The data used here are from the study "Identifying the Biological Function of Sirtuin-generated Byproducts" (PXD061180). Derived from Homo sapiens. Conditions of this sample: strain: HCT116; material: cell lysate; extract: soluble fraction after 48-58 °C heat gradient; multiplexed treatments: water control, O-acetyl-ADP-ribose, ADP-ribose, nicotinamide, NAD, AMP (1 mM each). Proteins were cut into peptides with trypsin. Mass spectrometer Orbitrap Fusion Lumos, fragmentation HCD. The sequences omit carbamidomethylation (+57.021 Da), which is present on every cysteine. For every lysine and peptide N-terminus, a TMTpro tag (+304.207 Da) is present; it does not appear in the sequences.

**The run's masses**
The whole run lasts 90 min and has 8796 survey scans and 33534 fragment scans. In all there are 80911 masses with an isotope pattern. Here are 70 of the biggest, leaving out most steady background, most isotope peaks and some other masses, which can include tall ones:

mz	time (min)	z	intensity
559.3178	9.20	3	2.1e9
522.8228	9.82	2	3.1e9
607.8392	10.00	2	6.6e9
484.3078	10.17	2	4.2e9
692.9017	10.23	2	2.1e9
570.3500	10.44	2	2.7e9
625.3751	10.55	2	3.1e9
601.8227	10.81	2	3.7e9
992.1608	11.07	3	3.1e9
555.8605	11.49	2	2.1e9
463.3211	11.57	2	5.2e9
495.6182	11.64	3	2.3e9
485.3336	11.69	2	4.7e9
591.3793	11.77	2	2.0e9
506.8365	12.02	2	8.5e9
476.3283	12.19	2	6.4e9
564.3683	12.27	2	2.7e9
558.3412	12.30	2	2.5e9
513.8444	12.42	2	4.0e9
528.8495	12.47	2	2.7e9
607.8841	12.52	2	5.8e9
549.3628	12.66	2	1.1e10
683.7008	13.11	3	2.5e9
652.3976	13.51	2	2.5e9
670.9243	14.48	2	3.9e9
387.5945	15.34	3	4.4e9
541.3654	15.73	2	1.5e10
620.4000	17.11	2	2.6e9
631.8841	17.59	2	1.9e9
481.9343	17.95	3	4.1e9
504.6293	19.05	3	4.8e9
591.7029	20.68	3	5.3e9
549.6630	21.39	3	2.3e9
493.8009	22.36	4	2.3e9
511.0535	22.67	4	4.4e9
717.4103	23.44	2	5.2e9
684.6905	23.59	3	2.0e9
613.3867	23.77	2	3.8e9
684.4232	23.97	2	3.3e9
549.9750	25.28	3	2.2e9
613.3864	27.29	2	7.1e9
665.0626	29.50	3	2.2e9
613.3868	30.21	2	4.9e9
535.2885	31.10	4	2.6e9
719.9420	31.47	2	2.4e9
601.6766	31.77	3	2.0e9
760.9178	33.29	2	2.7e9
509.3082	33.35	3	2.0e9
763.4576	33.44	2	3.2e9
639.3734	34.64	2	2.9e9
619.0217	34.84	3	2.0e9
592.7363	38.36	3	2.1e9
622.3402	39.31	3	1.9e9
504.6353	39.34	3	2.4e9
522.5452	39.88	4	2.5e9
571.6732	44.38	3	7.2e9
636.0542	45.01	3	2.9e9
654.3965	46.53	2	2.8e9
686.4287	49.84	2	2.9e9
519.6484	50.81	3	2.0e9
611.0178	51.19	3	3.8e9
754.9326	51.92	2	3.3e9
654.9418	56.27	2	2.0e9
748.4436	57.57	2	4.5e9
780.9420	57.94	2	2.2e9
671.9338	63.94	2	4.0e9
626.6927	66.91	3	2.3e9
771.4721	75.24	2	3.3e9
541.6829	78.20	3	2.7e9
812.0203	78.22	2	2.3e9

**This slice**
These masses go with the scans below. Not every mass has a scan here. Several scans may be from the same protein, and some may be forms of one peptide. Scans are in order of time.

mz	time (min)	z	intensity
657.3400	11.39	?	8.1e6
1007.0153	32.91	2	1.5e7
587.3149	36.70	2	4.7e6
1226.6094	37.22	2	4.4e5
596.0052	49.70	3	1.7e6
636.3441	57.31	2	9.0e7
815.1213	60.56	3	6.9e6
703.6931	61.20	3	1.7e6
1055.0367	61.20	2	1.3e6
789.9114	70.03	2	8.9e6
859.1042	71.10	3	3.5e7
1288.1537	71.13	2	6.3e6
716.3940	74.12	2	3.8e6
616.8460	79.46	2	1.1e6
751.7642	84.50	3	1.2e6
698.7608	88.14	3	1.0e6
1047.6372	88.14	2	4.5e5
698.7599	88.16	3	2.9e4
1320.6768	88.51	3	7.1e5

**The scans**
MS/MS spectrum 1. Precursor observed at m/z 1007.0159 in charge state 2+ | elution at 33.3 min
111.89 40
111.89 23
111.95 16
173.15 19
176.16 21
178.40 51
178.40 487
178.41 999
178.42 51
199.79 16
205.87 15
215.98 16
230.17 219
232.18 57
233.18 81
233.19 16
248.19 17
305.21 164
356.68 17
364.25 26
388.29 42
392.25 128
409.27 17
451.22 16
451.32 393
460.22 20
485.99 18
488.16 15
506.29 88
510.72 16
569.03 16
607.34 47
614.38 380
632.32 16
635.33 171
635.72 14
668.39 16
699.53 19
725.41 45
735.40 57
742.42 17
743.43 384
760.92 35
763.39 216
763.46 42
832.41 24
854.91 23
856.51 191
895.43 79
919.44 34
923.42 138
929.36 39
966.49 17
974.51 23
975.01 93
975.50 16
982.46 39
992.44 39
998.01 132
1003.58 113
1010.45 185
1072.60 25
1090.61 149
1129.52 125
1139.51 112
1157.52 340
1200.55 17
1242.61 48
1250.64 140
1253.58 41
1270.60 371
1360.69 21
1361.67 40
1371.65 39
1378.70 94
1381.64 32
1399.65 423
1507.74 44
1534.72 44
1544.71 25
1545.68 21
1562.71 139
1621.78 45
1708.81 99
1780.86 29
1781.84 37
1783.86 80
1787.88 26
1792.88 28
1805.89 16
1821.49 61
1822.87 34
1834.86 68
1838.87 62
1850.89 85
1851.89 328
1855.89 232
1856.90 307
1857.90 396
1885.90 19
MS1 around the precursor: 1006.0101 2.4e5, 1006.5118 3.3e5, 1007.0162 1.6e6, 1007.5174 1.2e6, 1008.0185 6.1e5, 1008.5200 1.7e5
ID: SNEQCSFIEYK (confidence 99%)
Peak identities:
305.21,cleaved tag
364.25,a1
392.25,b1
451.32,y1
506.29,b2
607.34,a3
614.38,y2
635.33,b3
725.41,y3-18
735.40,a4
743.43,y3
763.39,b4
856.51,y4
895.43,a5
923.42,b5
982.46,a6
992.44,b6-18
998.01,precursor-18^2
1003.58,y5
1010.45,b6
1072.60,y6-18
1090.61,y6
1129.52,a7
1139.51,b7-18
1157.52,b7
1242.61,a8
1250.64,y7
1253.58,b8-17
1270.60,b8
1360.69,y8-18
1361.67,y8-17
1371.65,a9
1378.70,y8
1381.64,b9-18
1399.65,b9
1507.74,y9
1534.72,a10
1544.71,b10-18
1545.68,b10-17
1562.71,b10
1621.78,y10

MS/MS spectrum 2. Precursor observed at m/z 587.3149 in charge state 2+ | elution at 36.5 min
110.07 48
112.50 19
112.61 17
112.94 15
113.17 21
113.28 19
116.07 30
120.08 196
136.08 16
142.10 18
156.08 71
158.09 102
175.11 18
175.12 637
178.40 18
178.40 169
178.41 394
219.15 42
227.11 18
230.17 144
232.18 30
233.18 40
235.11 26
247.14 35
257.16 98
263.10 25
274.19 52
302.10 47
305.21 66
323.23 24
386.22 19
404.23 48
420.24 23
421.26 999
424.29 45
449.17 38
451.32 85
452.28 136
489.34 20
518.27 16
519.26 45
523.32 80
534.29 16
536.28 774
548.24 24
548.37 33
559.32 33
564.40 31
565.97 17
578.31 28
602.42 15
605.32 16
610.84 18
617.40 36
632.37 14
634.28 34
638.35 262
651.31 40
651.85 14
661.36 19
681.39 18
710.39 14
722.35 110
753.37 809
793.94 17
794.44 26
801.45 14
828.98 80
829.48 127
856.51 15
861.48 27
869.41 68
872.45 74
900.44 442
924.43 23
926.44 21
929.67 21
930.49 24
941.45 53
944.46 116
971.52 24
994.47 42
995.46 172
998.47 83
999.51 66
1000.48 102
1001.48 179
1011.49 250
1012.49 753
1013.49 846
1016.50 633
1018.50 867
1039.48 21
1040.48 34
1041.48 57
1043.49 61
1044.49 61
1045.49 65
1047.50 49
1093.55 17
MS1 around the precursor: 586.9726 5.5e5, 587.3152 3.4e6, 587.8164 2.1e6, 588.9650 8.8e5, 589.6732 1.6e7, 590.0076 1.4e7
ID: FADDFVR (confidence 99%)
Peak identities:
120.08,imm F
158.09,y1-17
175.12,y1
219.15,internal FV-28
235.11,internal DF-28
247.14,internal FV
257.16,y2-17
263.10,internal DF
274.19,y2
302.10,internal ADD
305.21,cleaved tag
404.23,y3-17
421.26,y3
424.29,a1
449.17,internal ADDF
452.28,b1
518.27,y4-18
519.26,y4-17
523.32,b2
536.28,y4
578.31,precursor-18^2
634.28,y5-17
638.35,b3
651.31,y5
722.35,y6
753.37,b4
872.45,a5
900.44,b5
971.52,a6
999.51,b6

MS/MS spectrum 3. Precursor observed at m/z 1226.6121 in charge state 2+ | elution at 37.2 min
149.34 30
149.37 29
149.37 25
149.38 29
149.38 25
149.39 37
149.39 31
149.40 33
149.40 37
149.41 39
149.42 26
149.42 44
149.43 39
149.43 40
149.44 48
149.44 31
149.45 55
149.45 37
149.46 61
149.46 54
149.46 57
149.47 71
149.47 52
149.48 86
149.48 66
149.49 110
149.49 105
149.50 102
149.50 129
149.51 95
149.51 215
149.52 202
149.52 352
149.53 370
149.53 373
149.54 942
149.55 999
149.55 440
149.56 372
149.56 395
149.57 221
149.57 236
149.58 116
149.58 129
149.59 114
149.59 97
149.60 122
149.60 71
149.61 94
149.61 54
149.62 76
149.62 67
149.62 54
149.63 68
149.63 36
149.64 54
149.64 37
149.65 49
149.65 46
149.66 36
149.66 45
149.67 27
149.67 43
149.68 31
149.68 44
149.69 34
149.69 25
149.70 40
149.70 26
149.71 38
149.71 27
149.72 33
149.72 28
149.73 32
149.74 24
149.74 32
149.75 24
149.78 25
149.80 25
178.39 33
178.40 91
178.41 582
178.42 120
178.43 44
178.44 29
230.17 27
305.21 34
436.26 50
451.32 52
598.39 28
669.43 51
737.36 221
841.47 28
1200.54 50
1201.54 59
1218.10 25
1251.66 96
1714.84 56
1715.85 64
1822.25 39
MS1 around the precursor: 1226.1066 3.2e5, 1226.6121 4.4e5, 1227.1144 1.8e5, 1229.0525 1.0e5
ID: MWDPHNDPNAQGDAFK isolated at M+1 (confidence 30%)
Peak identities:
305.21,cleaved tag
436.26,b1
451.32,y1
598.39,y2
669.43,y3
737.36,b3
841.47,y5
1200.54,b7
1201.54,b7+i
1251.66,y9
1714.84,y13
1715.85,y13+i

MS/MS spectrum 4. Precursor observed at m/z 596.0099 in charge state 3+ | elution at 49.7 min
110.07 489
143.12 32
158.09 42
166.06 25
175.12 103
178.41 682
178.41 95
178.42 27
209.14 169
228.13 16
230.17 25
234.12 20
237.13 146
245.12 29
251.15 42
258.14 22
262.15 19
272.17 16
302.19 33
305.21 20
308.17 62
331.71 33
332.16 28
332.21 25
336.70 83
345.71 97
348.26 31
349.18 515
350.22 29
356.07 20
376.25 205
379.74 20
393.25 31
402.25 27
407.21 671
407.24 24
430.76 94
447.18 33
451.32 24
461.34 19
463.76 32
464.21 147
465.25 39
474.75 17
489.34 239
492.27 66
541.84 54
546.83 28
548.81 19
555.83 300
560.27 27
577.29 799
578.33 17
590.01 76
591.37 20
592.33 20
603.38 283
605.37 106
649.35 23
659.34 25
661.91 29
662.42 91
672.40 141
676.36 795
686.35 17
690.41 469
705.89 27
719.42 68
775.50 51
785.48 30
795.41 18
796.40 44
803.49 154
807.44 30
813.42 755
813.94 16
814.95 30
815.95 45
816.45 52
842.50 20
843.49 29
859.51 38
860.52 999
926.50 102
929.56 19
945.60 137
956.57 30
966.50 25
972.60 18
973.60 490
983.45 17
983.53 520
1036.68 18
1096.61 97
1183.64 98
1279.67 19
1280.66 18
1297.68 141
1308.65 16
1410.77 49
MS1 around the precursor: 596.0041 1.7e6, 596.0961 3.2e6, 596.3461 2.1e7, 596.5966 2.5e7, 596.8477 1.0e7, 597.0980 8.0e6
ID: AINSLGIHVLDSSR (confidence 99%)
Peak identities:
110.07,imm H
158.09,y1-17
175.12,y1
209.14,internal HV-28
228.13,internal IN
237.13,internal HV
245.12,y2-17
251.15,internal IH
258.14,internal SLG
262.15,y2
305.21,cleaved tag
308.17,internal GIH
332.16,y3-17
348.26,a1
349.18,y3
350.22,internal IHV
376.25,b1
407.21,y7^2
407.24,internal GIHV
447.18,y4-17
461.34,a2
463.76,y8^2
464.21,y4
465.25,internal HVLD
489.34,b2
492.27,y9^2
546.83,b8-18^2
548.81,y10^2
555.83,b8^2
560.27,y5-17
577.29,y5
590.01,precursor-18^3
592.33,y11^2
603.38,b3
605.37,b9^2
649.35,y12^2
659.34,y6-17
661.91,b10^2
662.42,a4
672.40,b4-18
676.36,y6
690.41,b4
705.89,y13^2
719.42,b11^2
775.50,a5
785.48,b5-18
795.41,y7-18
796.40,y7-17
803.49,b5
813.42,y7
842.50,b6-18
843.49,b6-17
860.52,b6
926.50,y8
945.60,a7
956.57,b7-17
966.50,y9-17
973.60,b7
983.53,y9
1096.61,y10
1183.64,y11
1279.67,y12-18
1280.66,y12-17
1297.68,y12
1410.77,y13

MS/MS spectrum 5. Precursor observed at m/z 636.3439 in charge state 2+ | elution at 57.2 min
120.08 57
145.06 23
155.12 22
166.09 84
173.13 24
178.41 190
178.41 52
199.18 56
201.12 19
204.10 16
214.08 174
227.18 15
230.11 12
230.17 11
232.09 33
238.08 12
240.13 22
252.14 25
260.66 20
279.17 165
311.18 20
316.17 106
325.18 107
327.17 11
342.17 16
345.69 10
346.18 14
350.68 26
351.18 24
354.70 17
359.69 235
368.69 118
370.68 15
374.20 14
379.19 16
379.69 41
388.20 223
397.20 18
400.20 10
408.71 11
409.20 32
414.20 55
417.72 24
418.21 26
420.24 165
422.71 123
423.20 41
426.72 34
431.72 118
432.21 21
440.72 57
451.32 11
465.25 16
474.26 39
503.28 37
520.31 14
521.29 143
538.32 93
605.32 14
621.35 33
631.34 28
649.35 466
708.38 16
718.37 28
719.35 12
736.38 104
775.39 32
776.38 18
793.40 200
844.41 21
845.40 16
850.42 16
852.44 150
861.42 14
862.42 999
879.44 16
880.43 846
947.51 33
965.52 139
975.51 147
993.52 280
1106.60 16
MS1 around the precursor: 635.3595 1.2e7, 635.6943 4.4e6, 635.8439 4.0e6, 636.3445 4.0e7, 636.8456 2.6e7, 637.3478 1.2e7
ID: DTQSGSLLF (confidence 99%)
Peak identities:
120.08,imm F
145.06,internal SG
166.09,y1
173.13,internal SL-28
199.18,internal LL-28
201.12,internal SL
214.08,internal SGS-18
227.18,internal LL
230.11,internal TQ
232.09,internal SGS
279.17,y2
420.24,b1
503.28,b2-18
521.29,b2
621.35,a3
631.34,b3-18
649.35,b3
708.38,a4
718.37,b4-18
719.35,b4-17
736.38,b4
775.39,b5-18
776.38,b5-17
793.40,b5
852.44,y8
862.42,b6-18
880.43,b6
965.52,a7
975.51,b7-18
993.52,b7
1106.60,b8

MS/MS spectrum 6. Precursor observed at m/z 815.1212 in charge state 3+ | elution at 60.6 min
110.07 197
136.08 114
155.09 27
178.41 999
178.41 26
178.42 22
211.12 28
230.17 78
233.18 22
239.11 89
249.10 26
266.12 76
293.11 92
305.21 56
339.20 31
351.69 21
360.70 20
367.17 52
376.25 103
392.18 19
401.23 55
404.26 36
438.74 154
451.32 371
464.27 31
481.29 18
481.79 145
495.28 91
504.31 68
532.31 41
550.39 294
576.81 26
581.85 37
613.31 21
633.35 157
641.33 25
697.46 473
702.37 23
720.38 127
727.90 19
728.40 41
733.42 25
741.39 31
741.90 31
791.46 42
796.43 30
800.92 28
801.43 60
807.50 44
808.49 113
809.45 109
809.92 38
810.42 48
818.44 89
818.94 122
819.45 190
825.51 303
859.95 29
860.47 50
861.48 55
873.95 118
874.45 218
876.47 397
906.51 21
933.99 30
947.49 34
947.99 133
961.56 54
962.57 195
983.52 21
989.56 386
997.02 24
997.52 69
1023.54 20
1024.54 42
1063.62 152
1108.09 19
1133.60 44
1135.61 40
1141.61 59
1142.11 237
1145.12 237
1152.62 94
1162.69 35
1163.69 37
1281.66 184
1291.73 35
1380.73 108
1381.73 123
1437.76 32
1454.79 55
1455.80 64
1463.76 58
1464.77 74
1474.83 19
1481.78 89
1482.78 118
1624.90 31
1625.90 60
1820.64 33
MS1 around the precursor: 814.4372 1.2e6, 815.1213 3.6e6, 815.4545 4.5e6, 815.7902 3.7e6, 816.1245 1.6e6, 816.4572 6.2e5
ID: AQESVGIYEVTHQFVK (confidence 99%)
Peak identities:
110.07,imm H
136.08,imm Y
211.12,internal TH-28
239.11,internal TH
266.12,internal HQ
293.11,internal YE
305.21,cleaved tag
367.17,internal THQ
376.25,b1
392.18,internal YEV
451.32,y1
481.79,y5^2
504.31,b2
532.31,y6^2
550.39,y2
581.85,y7^2
633.35,b3
697.46,y3
702.37,b4-18
720.38,b4
727.90,y9^2
791.46,a5
800.92,b12-18^2
807.50,y4-18
808.49,y4-17
809.45,precursor-17^3
809.92,b12^2
810.42,b12^2+i
819.45,b5
825.51,y4
873.95,b13^2
874.45,b13^2+i
876.47,b6
947.49,b14^2
961.56,a7
962.57,y5
989.56,b7
997.02,b15^2
1063.62,y6
1152.62,b8
1162.69,y7
1163.69,y7+i
1281.66,b9
1291.73,y8
1380.73,b10
1381.73,b10+i
1437.76,y9-17
1454.79,y9
1455.80,y9+i
1463.76,b11-18
1464.77,b11-18+i
1481.78,b11
1482.78,b11+i
1624.90,y11
1625.90,y11+i

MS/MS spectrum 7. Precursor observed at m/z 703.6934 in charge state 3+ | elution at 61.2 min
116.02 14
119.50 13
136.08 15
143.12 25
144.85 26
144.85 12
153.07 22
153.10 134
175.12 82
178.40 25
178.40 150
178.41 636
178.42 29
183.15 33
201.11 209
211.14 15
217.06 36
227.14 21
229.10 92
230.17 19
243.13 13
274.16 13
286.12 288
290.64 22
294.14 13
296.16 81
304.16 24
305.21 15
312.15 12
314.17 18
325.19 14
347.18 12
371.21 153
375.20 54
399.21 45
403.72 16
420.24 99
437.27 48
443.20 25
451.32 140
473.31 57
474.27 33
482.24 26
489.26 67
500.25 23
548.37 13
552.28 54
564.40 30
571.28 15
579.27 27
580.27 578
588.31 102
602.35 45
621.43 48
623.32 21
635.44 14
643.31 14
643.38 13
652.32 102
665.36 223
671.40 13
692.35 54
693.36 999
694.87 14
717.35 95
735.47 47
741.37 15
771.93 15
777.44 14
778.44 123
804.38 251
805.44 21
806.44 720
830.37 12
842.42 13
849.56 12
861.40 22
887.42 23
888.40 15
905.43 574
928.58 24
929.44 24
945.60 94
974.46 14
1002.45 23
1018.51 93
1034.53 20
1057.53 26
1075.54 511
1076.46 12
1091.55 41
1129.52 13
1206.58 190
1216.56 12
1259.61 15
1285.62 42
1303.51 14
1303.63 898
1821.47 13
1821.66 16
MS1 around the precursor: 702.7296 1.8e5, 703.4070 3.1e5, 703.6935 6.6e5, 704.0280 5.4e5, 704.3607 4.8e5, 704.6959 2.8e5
ID: DCLIPMGITSENVAER (confidence 99%)
Peak identities:
175.12,y1
183.15,internal IP-28
201.11,internal PM-28
211.14,internal IP
229.10,internal PM
286.12,internal PMG
304.16,y2
305.21,cleaved tag
375.20,y3
399.21,internal IPMG
420.24,b1
474.27,y4
500.25,internal PMGIT
552.28,a2
571.28,y5-17
580.27,b2
588.31,y5
643.31,y12-18^2
652.32,y12^2
665.36,a3
693.36,b3
717.35,y6
778.44,a4
804.38,y7
806.44,b4
887.42,y8-18
888.40,y8-17
905.43,y8
1018.51,y9
1034.53,b6
1057.53,y10-18
1075.54,y10
1091.55,b7
1206.58,y11
1285.62,y12-18
1303.63,y12

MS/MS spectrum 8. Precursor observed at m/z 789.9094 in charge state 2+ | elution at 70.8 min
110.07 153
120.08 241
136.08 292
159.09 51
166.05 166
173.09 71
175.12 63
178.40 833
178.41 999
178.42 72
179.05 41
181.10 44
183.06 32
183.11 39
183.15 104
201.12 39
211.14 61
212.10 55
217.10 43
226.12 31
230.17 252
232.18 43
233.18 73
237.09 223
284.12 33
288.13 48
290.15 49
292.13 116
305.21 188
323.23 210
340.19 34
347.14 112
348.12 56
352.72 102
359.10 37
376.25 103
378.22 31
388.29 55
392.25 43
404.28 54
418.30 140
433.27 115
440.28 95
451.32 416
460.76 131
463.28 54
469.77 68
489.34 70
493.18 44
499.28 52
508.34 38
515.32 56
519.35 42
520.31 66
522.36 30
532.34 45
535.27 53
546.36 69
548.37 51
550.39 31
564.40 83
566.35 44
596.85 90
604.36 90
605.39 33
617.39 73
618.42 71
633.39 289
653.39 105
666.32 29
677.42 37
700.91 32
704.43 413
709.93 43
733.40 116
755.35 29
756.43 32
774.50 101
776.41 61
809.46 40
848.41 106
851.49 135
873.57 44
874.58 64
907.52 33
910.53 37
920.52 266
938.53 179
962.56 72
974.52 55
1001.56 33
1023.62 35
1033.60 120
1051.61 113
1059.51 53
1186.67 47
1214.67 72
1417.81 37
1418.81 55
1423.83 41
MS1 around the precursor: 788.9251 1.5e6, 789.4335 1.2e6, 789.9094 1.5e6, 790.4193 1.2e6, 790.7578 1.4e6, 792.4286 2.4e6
ID: SAGLAFSLYQAM(ox) (confidence 99%)
Peak identities:
120.08,imm F
136.08,imm Y
166.05,y1
173.09,y2-64
237.09,y2
305.21,cleaved tag
347.14,y3-18
348.12,y3-17
392.25,b1
463.28,b2
520.31,b3
605.39,a4
633.39,b4
704.43,b5
851.49,b6
910.53,a7
920.52,b7-18
938.53,b7
1023.62,a8
1033.60,b8-18
1051.61,b8
1059.51,y9
1186.67,a9
1214.67,b9

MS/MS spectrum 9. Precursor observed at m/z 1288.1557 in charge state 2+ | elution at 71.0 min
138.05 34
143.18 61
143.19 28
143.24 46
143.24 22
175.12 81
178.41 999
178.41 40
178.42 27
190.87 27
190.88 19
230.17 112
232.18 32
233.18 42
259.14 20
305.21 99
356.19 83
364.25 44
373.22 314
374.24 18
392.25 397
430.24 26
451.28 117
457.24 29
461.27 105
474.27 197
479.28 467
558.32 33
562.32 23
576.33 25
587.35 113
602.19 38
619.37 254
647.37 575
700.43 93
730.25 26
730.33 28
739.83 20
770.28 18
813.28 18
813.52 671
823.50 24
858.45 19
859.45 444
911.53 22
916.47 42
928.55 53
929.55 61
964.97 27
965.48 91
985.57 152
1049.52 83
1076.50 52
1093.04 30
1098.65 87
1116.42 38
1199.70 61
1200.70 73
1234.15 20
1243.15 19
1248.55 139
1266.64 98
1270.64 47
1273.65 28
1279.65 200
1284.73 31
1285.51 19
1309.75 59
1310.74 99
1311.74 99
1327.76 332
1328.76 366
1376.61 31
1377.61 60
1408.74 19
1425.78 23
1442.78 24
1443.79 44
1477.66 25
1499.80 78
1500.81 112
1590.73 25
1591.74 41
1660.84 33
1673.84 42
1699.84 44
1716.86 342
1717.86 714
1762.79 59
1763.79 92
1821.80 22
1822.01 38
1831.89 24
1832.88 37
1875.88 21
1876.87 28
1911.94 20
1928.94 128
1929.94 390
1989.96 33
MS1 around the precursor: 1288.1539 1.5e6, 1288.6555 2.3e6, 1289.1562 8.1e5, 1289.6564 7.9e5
ID: SSPAPDGCGDQTLGDLLLTPTR (confidence 99%)
Peak identities:
175.12,y1
259.14,y2-17
305.21,cleaved tag
356.19,y3-17
364.25,a1
373.22,y3
392.25,b1
451.28,a2
457.24,y4-17
461.27,b2-18
474.27,y4
479.28,b2
558.32,b3-18
576.33,b3
587.35,y5
602.19,internal PDGCGD
619.37,a4
647.37,b4
700.43,y6
813.52,y7
859.45,b6
916.47,b7
928.55,y8
929.55,y8+i
964.97,y18^2
985.57,y9
1076.50,b8
1098.65,y10
1199.70,y11
1200.70,y11+i
1248.55,b10
1279.65,precursor-17^2
1309.75,y12-18
1310.74,y12-17
1311.74,y12-17+i
1327.76,y12
1328.76,y12+i
1376.61,b11
1442.78,y13
1477.66,b12
1499.80,y14
1500.81,y14+i
1590.73,b13
1591.74,b13+i
1699.84,y16-17
1716.86,y16
1762.79,b15
1763.79,b15+i
1831.89,y17
1832.88,y17+i
1875.88,b16
1876.87,b16+i
1928.94,y18

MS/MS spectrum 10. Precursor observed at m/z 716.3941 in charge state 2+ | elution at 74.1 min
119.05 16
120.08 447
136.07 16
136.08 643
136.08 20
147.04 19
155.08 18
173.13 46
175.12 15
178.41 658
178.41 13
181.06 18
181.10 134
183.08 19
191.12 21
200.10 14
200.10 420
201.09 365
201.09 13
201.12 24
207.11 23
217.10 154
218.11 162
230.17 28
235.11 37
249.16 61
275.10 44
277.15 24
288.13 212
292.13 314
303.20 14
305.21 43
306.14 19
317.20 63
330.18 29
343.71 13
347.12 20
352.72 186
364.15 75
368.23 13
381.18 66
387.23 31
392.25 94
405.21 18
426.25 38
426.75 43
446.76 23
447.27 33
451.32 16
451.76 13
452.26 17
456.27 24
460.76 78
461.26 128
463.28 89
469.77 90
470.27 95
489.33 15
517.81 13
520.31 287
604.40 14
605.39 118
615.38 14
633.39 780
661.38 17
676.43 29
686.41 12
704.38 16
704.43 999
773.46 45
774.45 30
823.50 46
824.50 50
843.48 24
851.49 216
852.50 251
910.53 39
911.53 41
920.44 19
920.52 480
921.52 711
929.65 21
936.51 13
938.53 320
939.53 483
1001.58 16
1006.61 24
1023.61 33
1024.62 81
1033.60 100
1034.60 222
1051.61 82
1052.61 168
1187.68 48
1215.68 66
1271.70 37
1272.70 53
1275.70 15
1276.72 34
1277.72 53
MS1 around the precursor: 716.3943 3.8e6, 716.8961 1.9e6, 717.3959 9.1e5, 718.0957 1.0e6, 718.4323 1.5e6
Against scan 8, the neutral mass is about 147.03 Da lighter. The peaks in common include that scan's b1, b2, b3, b4, b5, b6, b7 and b8.
ID: SAGLAFSLYQA (confidence 99%)
Peak identities:
120.08,imm F
136.08,imm Y
173.13,internal SL-28
200.10,y2-18
201.09,y2-17
201.12,internal SL
207.11,internal FS-28
217.10,internal FS-18
218.11,y2
235.11,internal FS
249.16,internal LY-28
277.15,internal LY
288.13,internal AFS-18
292.13,internal YQ
305.21,cleaved tag
306.14,internal AFS
364.15,y3-17
381.18,y3
392.25,b1
405.21,internal LYQ
463.28,b2
520.31,b3
605.39,a4
615.38,b4-18
633.39,b4
676.43,a5
686.41,b5-18
704.43,b5
823.50,a6
851.49,b6
910.53,a7
911.53,a7+i
920.52,b7-18
938.53,b7
1023.61,a8
1033.60,b8-18
1051.61,b8

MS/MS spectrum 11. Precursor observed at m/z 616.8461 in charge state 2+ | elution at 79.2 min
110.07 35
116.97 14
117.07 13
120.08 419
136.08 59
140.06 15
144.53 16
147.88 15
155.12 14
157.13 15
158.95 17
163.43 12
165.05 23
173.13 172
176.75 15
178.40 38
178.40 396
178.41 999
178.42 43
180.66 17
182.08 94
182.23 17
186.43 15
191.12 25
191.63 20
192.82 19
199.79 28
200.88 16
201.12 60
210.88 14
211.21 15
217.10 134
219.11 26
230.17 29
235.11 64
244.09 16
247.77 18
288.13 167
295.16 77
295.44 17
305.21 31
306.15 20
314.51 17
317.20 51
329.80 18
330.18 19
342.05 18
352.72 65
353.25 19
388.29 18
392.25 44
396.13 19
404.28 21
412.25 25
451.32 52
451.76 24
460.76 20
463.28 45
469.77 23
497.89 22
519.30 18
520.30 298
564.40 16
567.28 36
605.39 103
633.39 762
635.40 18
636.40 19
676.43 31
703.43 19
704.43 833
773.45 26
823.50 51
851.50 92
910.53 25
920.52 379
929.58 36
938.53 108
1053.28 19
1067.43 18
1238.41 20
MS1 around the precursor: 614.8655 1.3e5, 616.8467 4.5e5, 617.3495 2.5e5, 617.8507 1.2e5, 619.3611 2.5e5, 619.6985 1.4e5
Compared with scan 10, the neutral mass is about 199.10 Da lighter. Recurring here: scan 10's b1, b2, b3, b4, b5, b6 and b7. Moved by the same mass: that scan's y3 to 182.08 (y1 here).
ID: SAGLAFSLY (confidence 99%)
Peak identities:
120.08,imm F
136.08,imm Y
173.13,internal SL-28
182.08,y1
191.12,internal AF-28
201.12,internal SL
217.10,internal FS-18
219.11,internal AF
235.11,internal FS
288.13,internal AFS-18
295.16,y2
305.21,cleaved tag
306.15,internal AFS
392.25,b1
463.28,b2
520.30,b3
605.39,a4
633.39,b4
676.43,a5
704.43,b5
823.50,a6
851.50,b6
910.53,a7
920.52,b7-18
938.53,b7

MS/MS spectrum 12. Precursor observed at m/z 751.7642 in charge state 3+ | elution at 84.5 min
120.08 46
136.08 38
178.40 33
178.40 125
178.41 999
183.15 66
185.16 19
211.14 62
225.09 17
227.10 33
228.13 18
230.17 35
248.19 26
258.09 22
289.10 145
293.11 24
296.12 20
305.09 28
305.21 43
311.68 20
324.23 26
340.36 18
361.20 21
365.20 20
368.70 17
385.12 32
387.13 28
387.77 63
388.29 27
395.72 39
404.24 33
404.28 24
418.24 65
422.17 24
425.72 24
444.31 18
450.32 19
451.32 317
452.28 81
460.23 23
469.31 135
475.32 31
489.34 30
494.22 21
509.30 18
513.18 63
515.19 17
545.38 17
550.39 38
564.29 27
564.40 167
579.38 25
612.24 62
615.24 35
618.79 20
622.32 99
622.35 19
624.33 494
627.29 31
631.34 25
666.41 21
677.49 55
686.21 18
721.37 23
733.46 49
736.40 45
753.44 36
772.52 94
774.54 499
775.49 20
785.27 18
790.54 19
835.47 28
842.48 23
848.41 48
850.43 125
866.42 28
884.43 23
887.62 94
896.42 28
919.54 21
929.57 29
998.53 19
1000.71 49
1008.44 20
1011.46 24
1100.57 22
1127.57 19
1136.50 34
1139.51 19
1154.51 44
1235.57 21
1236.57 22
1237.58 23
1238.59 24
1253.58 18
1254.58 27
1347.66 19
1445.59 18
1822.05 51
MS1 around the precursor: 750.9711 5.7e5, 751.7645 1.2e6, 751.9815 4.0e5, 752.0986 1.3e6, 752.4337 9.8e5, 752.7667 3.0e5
ID: FGDP(ox)ECQVILPLLK (confidence 35%)
Peak identities:
120.08,imm F
305.21,cleaved tag
324.23,internal ILP
387.77,y4^2
444.31,y5^2
451.32,y1
452.28,b1
509.30,b2
550.39,y7^2
564.40,y2
624.33,b3
677.49,y3
774.54,y4
848.41,b5-18
866.42,b5
887.62,y5
1000.71,y6
1008.44,b6-18
1136.50,b7-18
1154.51,b7
1235.57,b8-18
1236.57,b8-18+i
1237.58,b8-18+2i
1238.59,b8-18+3i
1253.58,b8
1254.58,b8+i

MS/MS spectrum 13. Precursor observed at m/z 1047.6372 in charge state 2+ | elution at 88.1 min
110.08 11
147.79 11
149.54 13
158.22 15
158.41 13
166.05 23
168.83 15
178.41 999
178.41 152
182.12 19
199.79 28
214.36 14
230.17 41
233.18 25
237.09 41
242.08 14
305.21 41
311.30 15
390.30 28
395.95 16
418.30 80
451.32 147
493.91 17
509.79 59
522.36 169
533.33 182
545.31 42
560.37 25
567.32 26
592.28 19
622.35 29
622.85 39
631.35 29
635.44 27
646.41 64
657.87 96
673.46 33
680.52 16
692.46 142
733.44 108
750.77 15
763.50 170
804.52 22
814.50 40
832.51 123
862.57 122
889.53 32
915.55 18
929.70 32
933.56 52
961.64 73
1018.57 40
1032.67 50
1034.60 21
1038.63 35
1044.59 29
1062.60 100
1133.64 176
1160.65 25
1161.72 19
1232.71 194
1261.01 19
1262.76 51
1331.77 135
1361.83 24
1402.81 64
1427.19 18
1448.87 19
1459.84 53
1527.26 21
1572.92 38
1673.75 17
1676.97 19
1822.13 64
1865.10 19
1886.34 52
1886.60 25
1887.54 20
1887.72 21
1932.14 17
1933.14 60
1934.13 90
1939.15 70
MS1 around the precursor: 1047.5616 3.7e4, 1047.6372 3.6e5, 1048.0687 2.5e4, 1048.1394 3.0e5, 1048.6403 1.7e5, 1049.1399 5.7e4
ID: LDLSVTEAVVAGIAK (confidence 99%)
Peak identities:
305.21,cleaved tag
390.30,a1
418.30,b1
451.32,y1
522.36,y2
533.33,b2
635.44,y3
646.41,b3
692.46,y4
733.44,b4
763.50,y5
804.52,a5
814.50,b5-18
832.51,b5
862.57,y6
915.55,b6-18
933.56,b6
961.64,y7
1032.67,y8
1034.60,a7
1038.63,precursor-18^2
1044.59,b7-18
1062.60,b7
1133.64,b8
1161.72,y9
1232.71,b9
1262.76,y10
1331.77,b10
1361.83,y11
1402.81,b11
1448.87,y12
1459.84,b12
1572.92,b13
1676.97,y14

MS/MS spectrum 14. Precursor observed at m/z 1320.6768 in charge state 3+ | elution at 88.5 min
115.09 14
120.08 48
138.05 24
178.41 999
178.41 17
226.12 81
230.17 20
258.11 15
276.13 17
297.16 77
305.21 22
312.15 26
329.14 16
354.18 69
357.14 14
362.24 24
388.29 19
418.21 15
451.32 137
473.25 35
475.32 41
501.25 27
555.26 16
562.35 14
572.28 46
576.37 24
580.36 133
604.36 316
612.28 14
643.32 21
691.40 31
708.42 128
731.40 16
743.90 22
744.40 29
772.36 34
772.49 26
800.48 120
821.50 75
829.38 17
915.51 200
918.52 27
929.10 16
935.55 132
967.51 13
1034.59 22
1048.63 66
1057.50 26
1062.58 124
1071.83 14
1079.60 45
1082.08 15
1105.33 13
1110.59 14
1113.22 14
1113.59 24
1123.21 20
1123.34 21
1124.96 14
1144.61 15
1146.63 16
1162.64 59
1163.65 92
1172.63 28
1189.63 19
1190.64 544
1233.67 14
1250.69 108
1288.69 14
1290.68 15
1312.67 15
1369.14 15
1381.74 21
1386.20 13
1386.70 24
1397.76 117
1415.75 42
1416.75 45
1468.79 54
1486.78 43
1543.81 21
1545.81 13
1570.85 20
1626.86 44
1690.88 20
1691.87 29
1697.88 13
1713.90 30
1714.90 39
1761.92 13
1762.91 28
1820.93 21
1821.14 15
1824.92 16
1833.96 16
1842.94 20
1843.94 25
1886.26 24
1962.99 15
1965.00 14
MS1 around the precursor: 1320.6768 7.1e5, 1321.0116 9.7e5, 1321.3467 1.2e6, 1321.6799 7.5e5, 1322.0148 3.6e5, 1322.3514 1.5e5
ID: GLEPVDFQPQAGFAAEGVESGTAFSDINLQEK (confidence 99%)
Peak identities:
120.08,imm F
226.12,internal QP
258.11,internal QE
276.13,internal FQ
297.16,internal PQA
305.21,cleaved tag
312.15,internal PVD
329.14,internal AAEG
354.18,internal QPQ
362.24,b1
451.32,y1
475.32,b2
501.25,internal FQPQ
562.35,y2-18
572.28,internal PQAGFA
576.37,a3
580.36,y2
604.36,b3
691.40,y3-17
708.42,y3
772.49,a5
800.48,b5
821.50,y4
915.51,b6
918.52,y5-17
935.55,y5
1034.59,a7
1048.63,y6
1062.58,b7
1146.63,y7-17
1162.64,a8
1163.65,y7
1172.63,b8-18
1190.64,b8
1233.67,y8-17
1250.69,y8
1397.76,y9
1415.75,b10
1416.75,b10+i
1468.79,y10
1486.78,b11
1543.81,b12
1626.86,y12
1690.88,b13
1691.87,b13+i
1713.90,y13
1714.90,y13+i
1761.92,b14
1824.92,y14-18
1842.94,y14
1843.94,y14+i

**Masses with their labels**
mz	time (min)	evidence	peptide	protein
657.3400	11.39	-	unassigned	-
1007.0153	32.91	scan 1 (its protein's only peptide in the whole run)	SNEQCSFIEYK	AP4S1 (rests on one peptide)
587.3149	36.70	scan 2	FADDFVR	SERPINH1
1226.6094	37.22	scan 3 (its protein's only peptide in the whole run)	MWDPHNDPNAQGDAFK isolated at M+1 (only a guess)	SNRNP70, if the peptide is right (rests on one peptide)
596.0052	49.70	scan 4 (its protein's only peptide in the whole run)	AINSLGIHVLDSSR	WRNIP1 (rests on one peptide)
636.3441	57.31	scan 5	DTQSGSLLF	SERPINH1
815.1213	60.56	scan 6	AQESVGIYEVTHQFVK	CZIB
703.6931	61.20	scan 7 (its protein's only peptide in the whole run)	DCLIPMGITSENVAER	ACAA1 (rests on one peptide)
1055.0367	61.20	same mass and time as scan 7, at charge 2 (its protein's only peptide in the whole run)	DCLIPMGITSENVAER	ACAA1 (rests on one peptide)
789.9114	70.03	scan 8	SAGLAFSLYQAM(ox)	SERPINH1
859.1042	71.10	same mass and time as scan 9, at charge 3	SSPAPDGCGDQTLGDLLLTPTR	GART
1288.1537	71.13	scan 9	SSPAPDGCGDQTLGDLLLTPTR	GART
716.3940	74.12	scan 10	SAGLAFSLYQA	SERPINH1
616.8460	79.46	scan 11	SAGLAFSLY	SERPINH1
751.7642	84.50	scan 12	FGDP(ox)ECQVILPLLK (only a guess)	GART, if the peptide is right
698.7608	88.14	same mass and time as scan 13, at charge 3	LDLSVTEAVVAGIAK	GART
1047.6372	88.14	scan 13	LDLSVTEAVVAGIAK	GART
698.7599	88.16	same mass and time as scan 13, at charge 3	LDLSVTEAVVAGIAK	GART
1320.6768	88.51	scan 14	GLEPVDFQPQAGFAAEGVESGTAFSDINLQEK	CZIB

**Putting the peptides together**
- Scans 2, 5, 8, 10 and 11: 5 peptides of Serpin H1 (SERPINH1, P50454). These scans cover residues 47-58, 142-148 and 394-402 of its 418 residues.
- Scans 6 and 14: 2 peptides of CXXC motif containing zinc binding protein (CZIB, Q9NWV4). These scans cover residues 104-135 and 144-159 of its 160 residues.
- Scans 9 and 13: 2 peptides of Trifunctional purine biosynthetic protein adenosine-3 (GART, P22102). These scans cover residues 543-557 and 639-660 of its 1010 residues. Scan 12 may belong here too.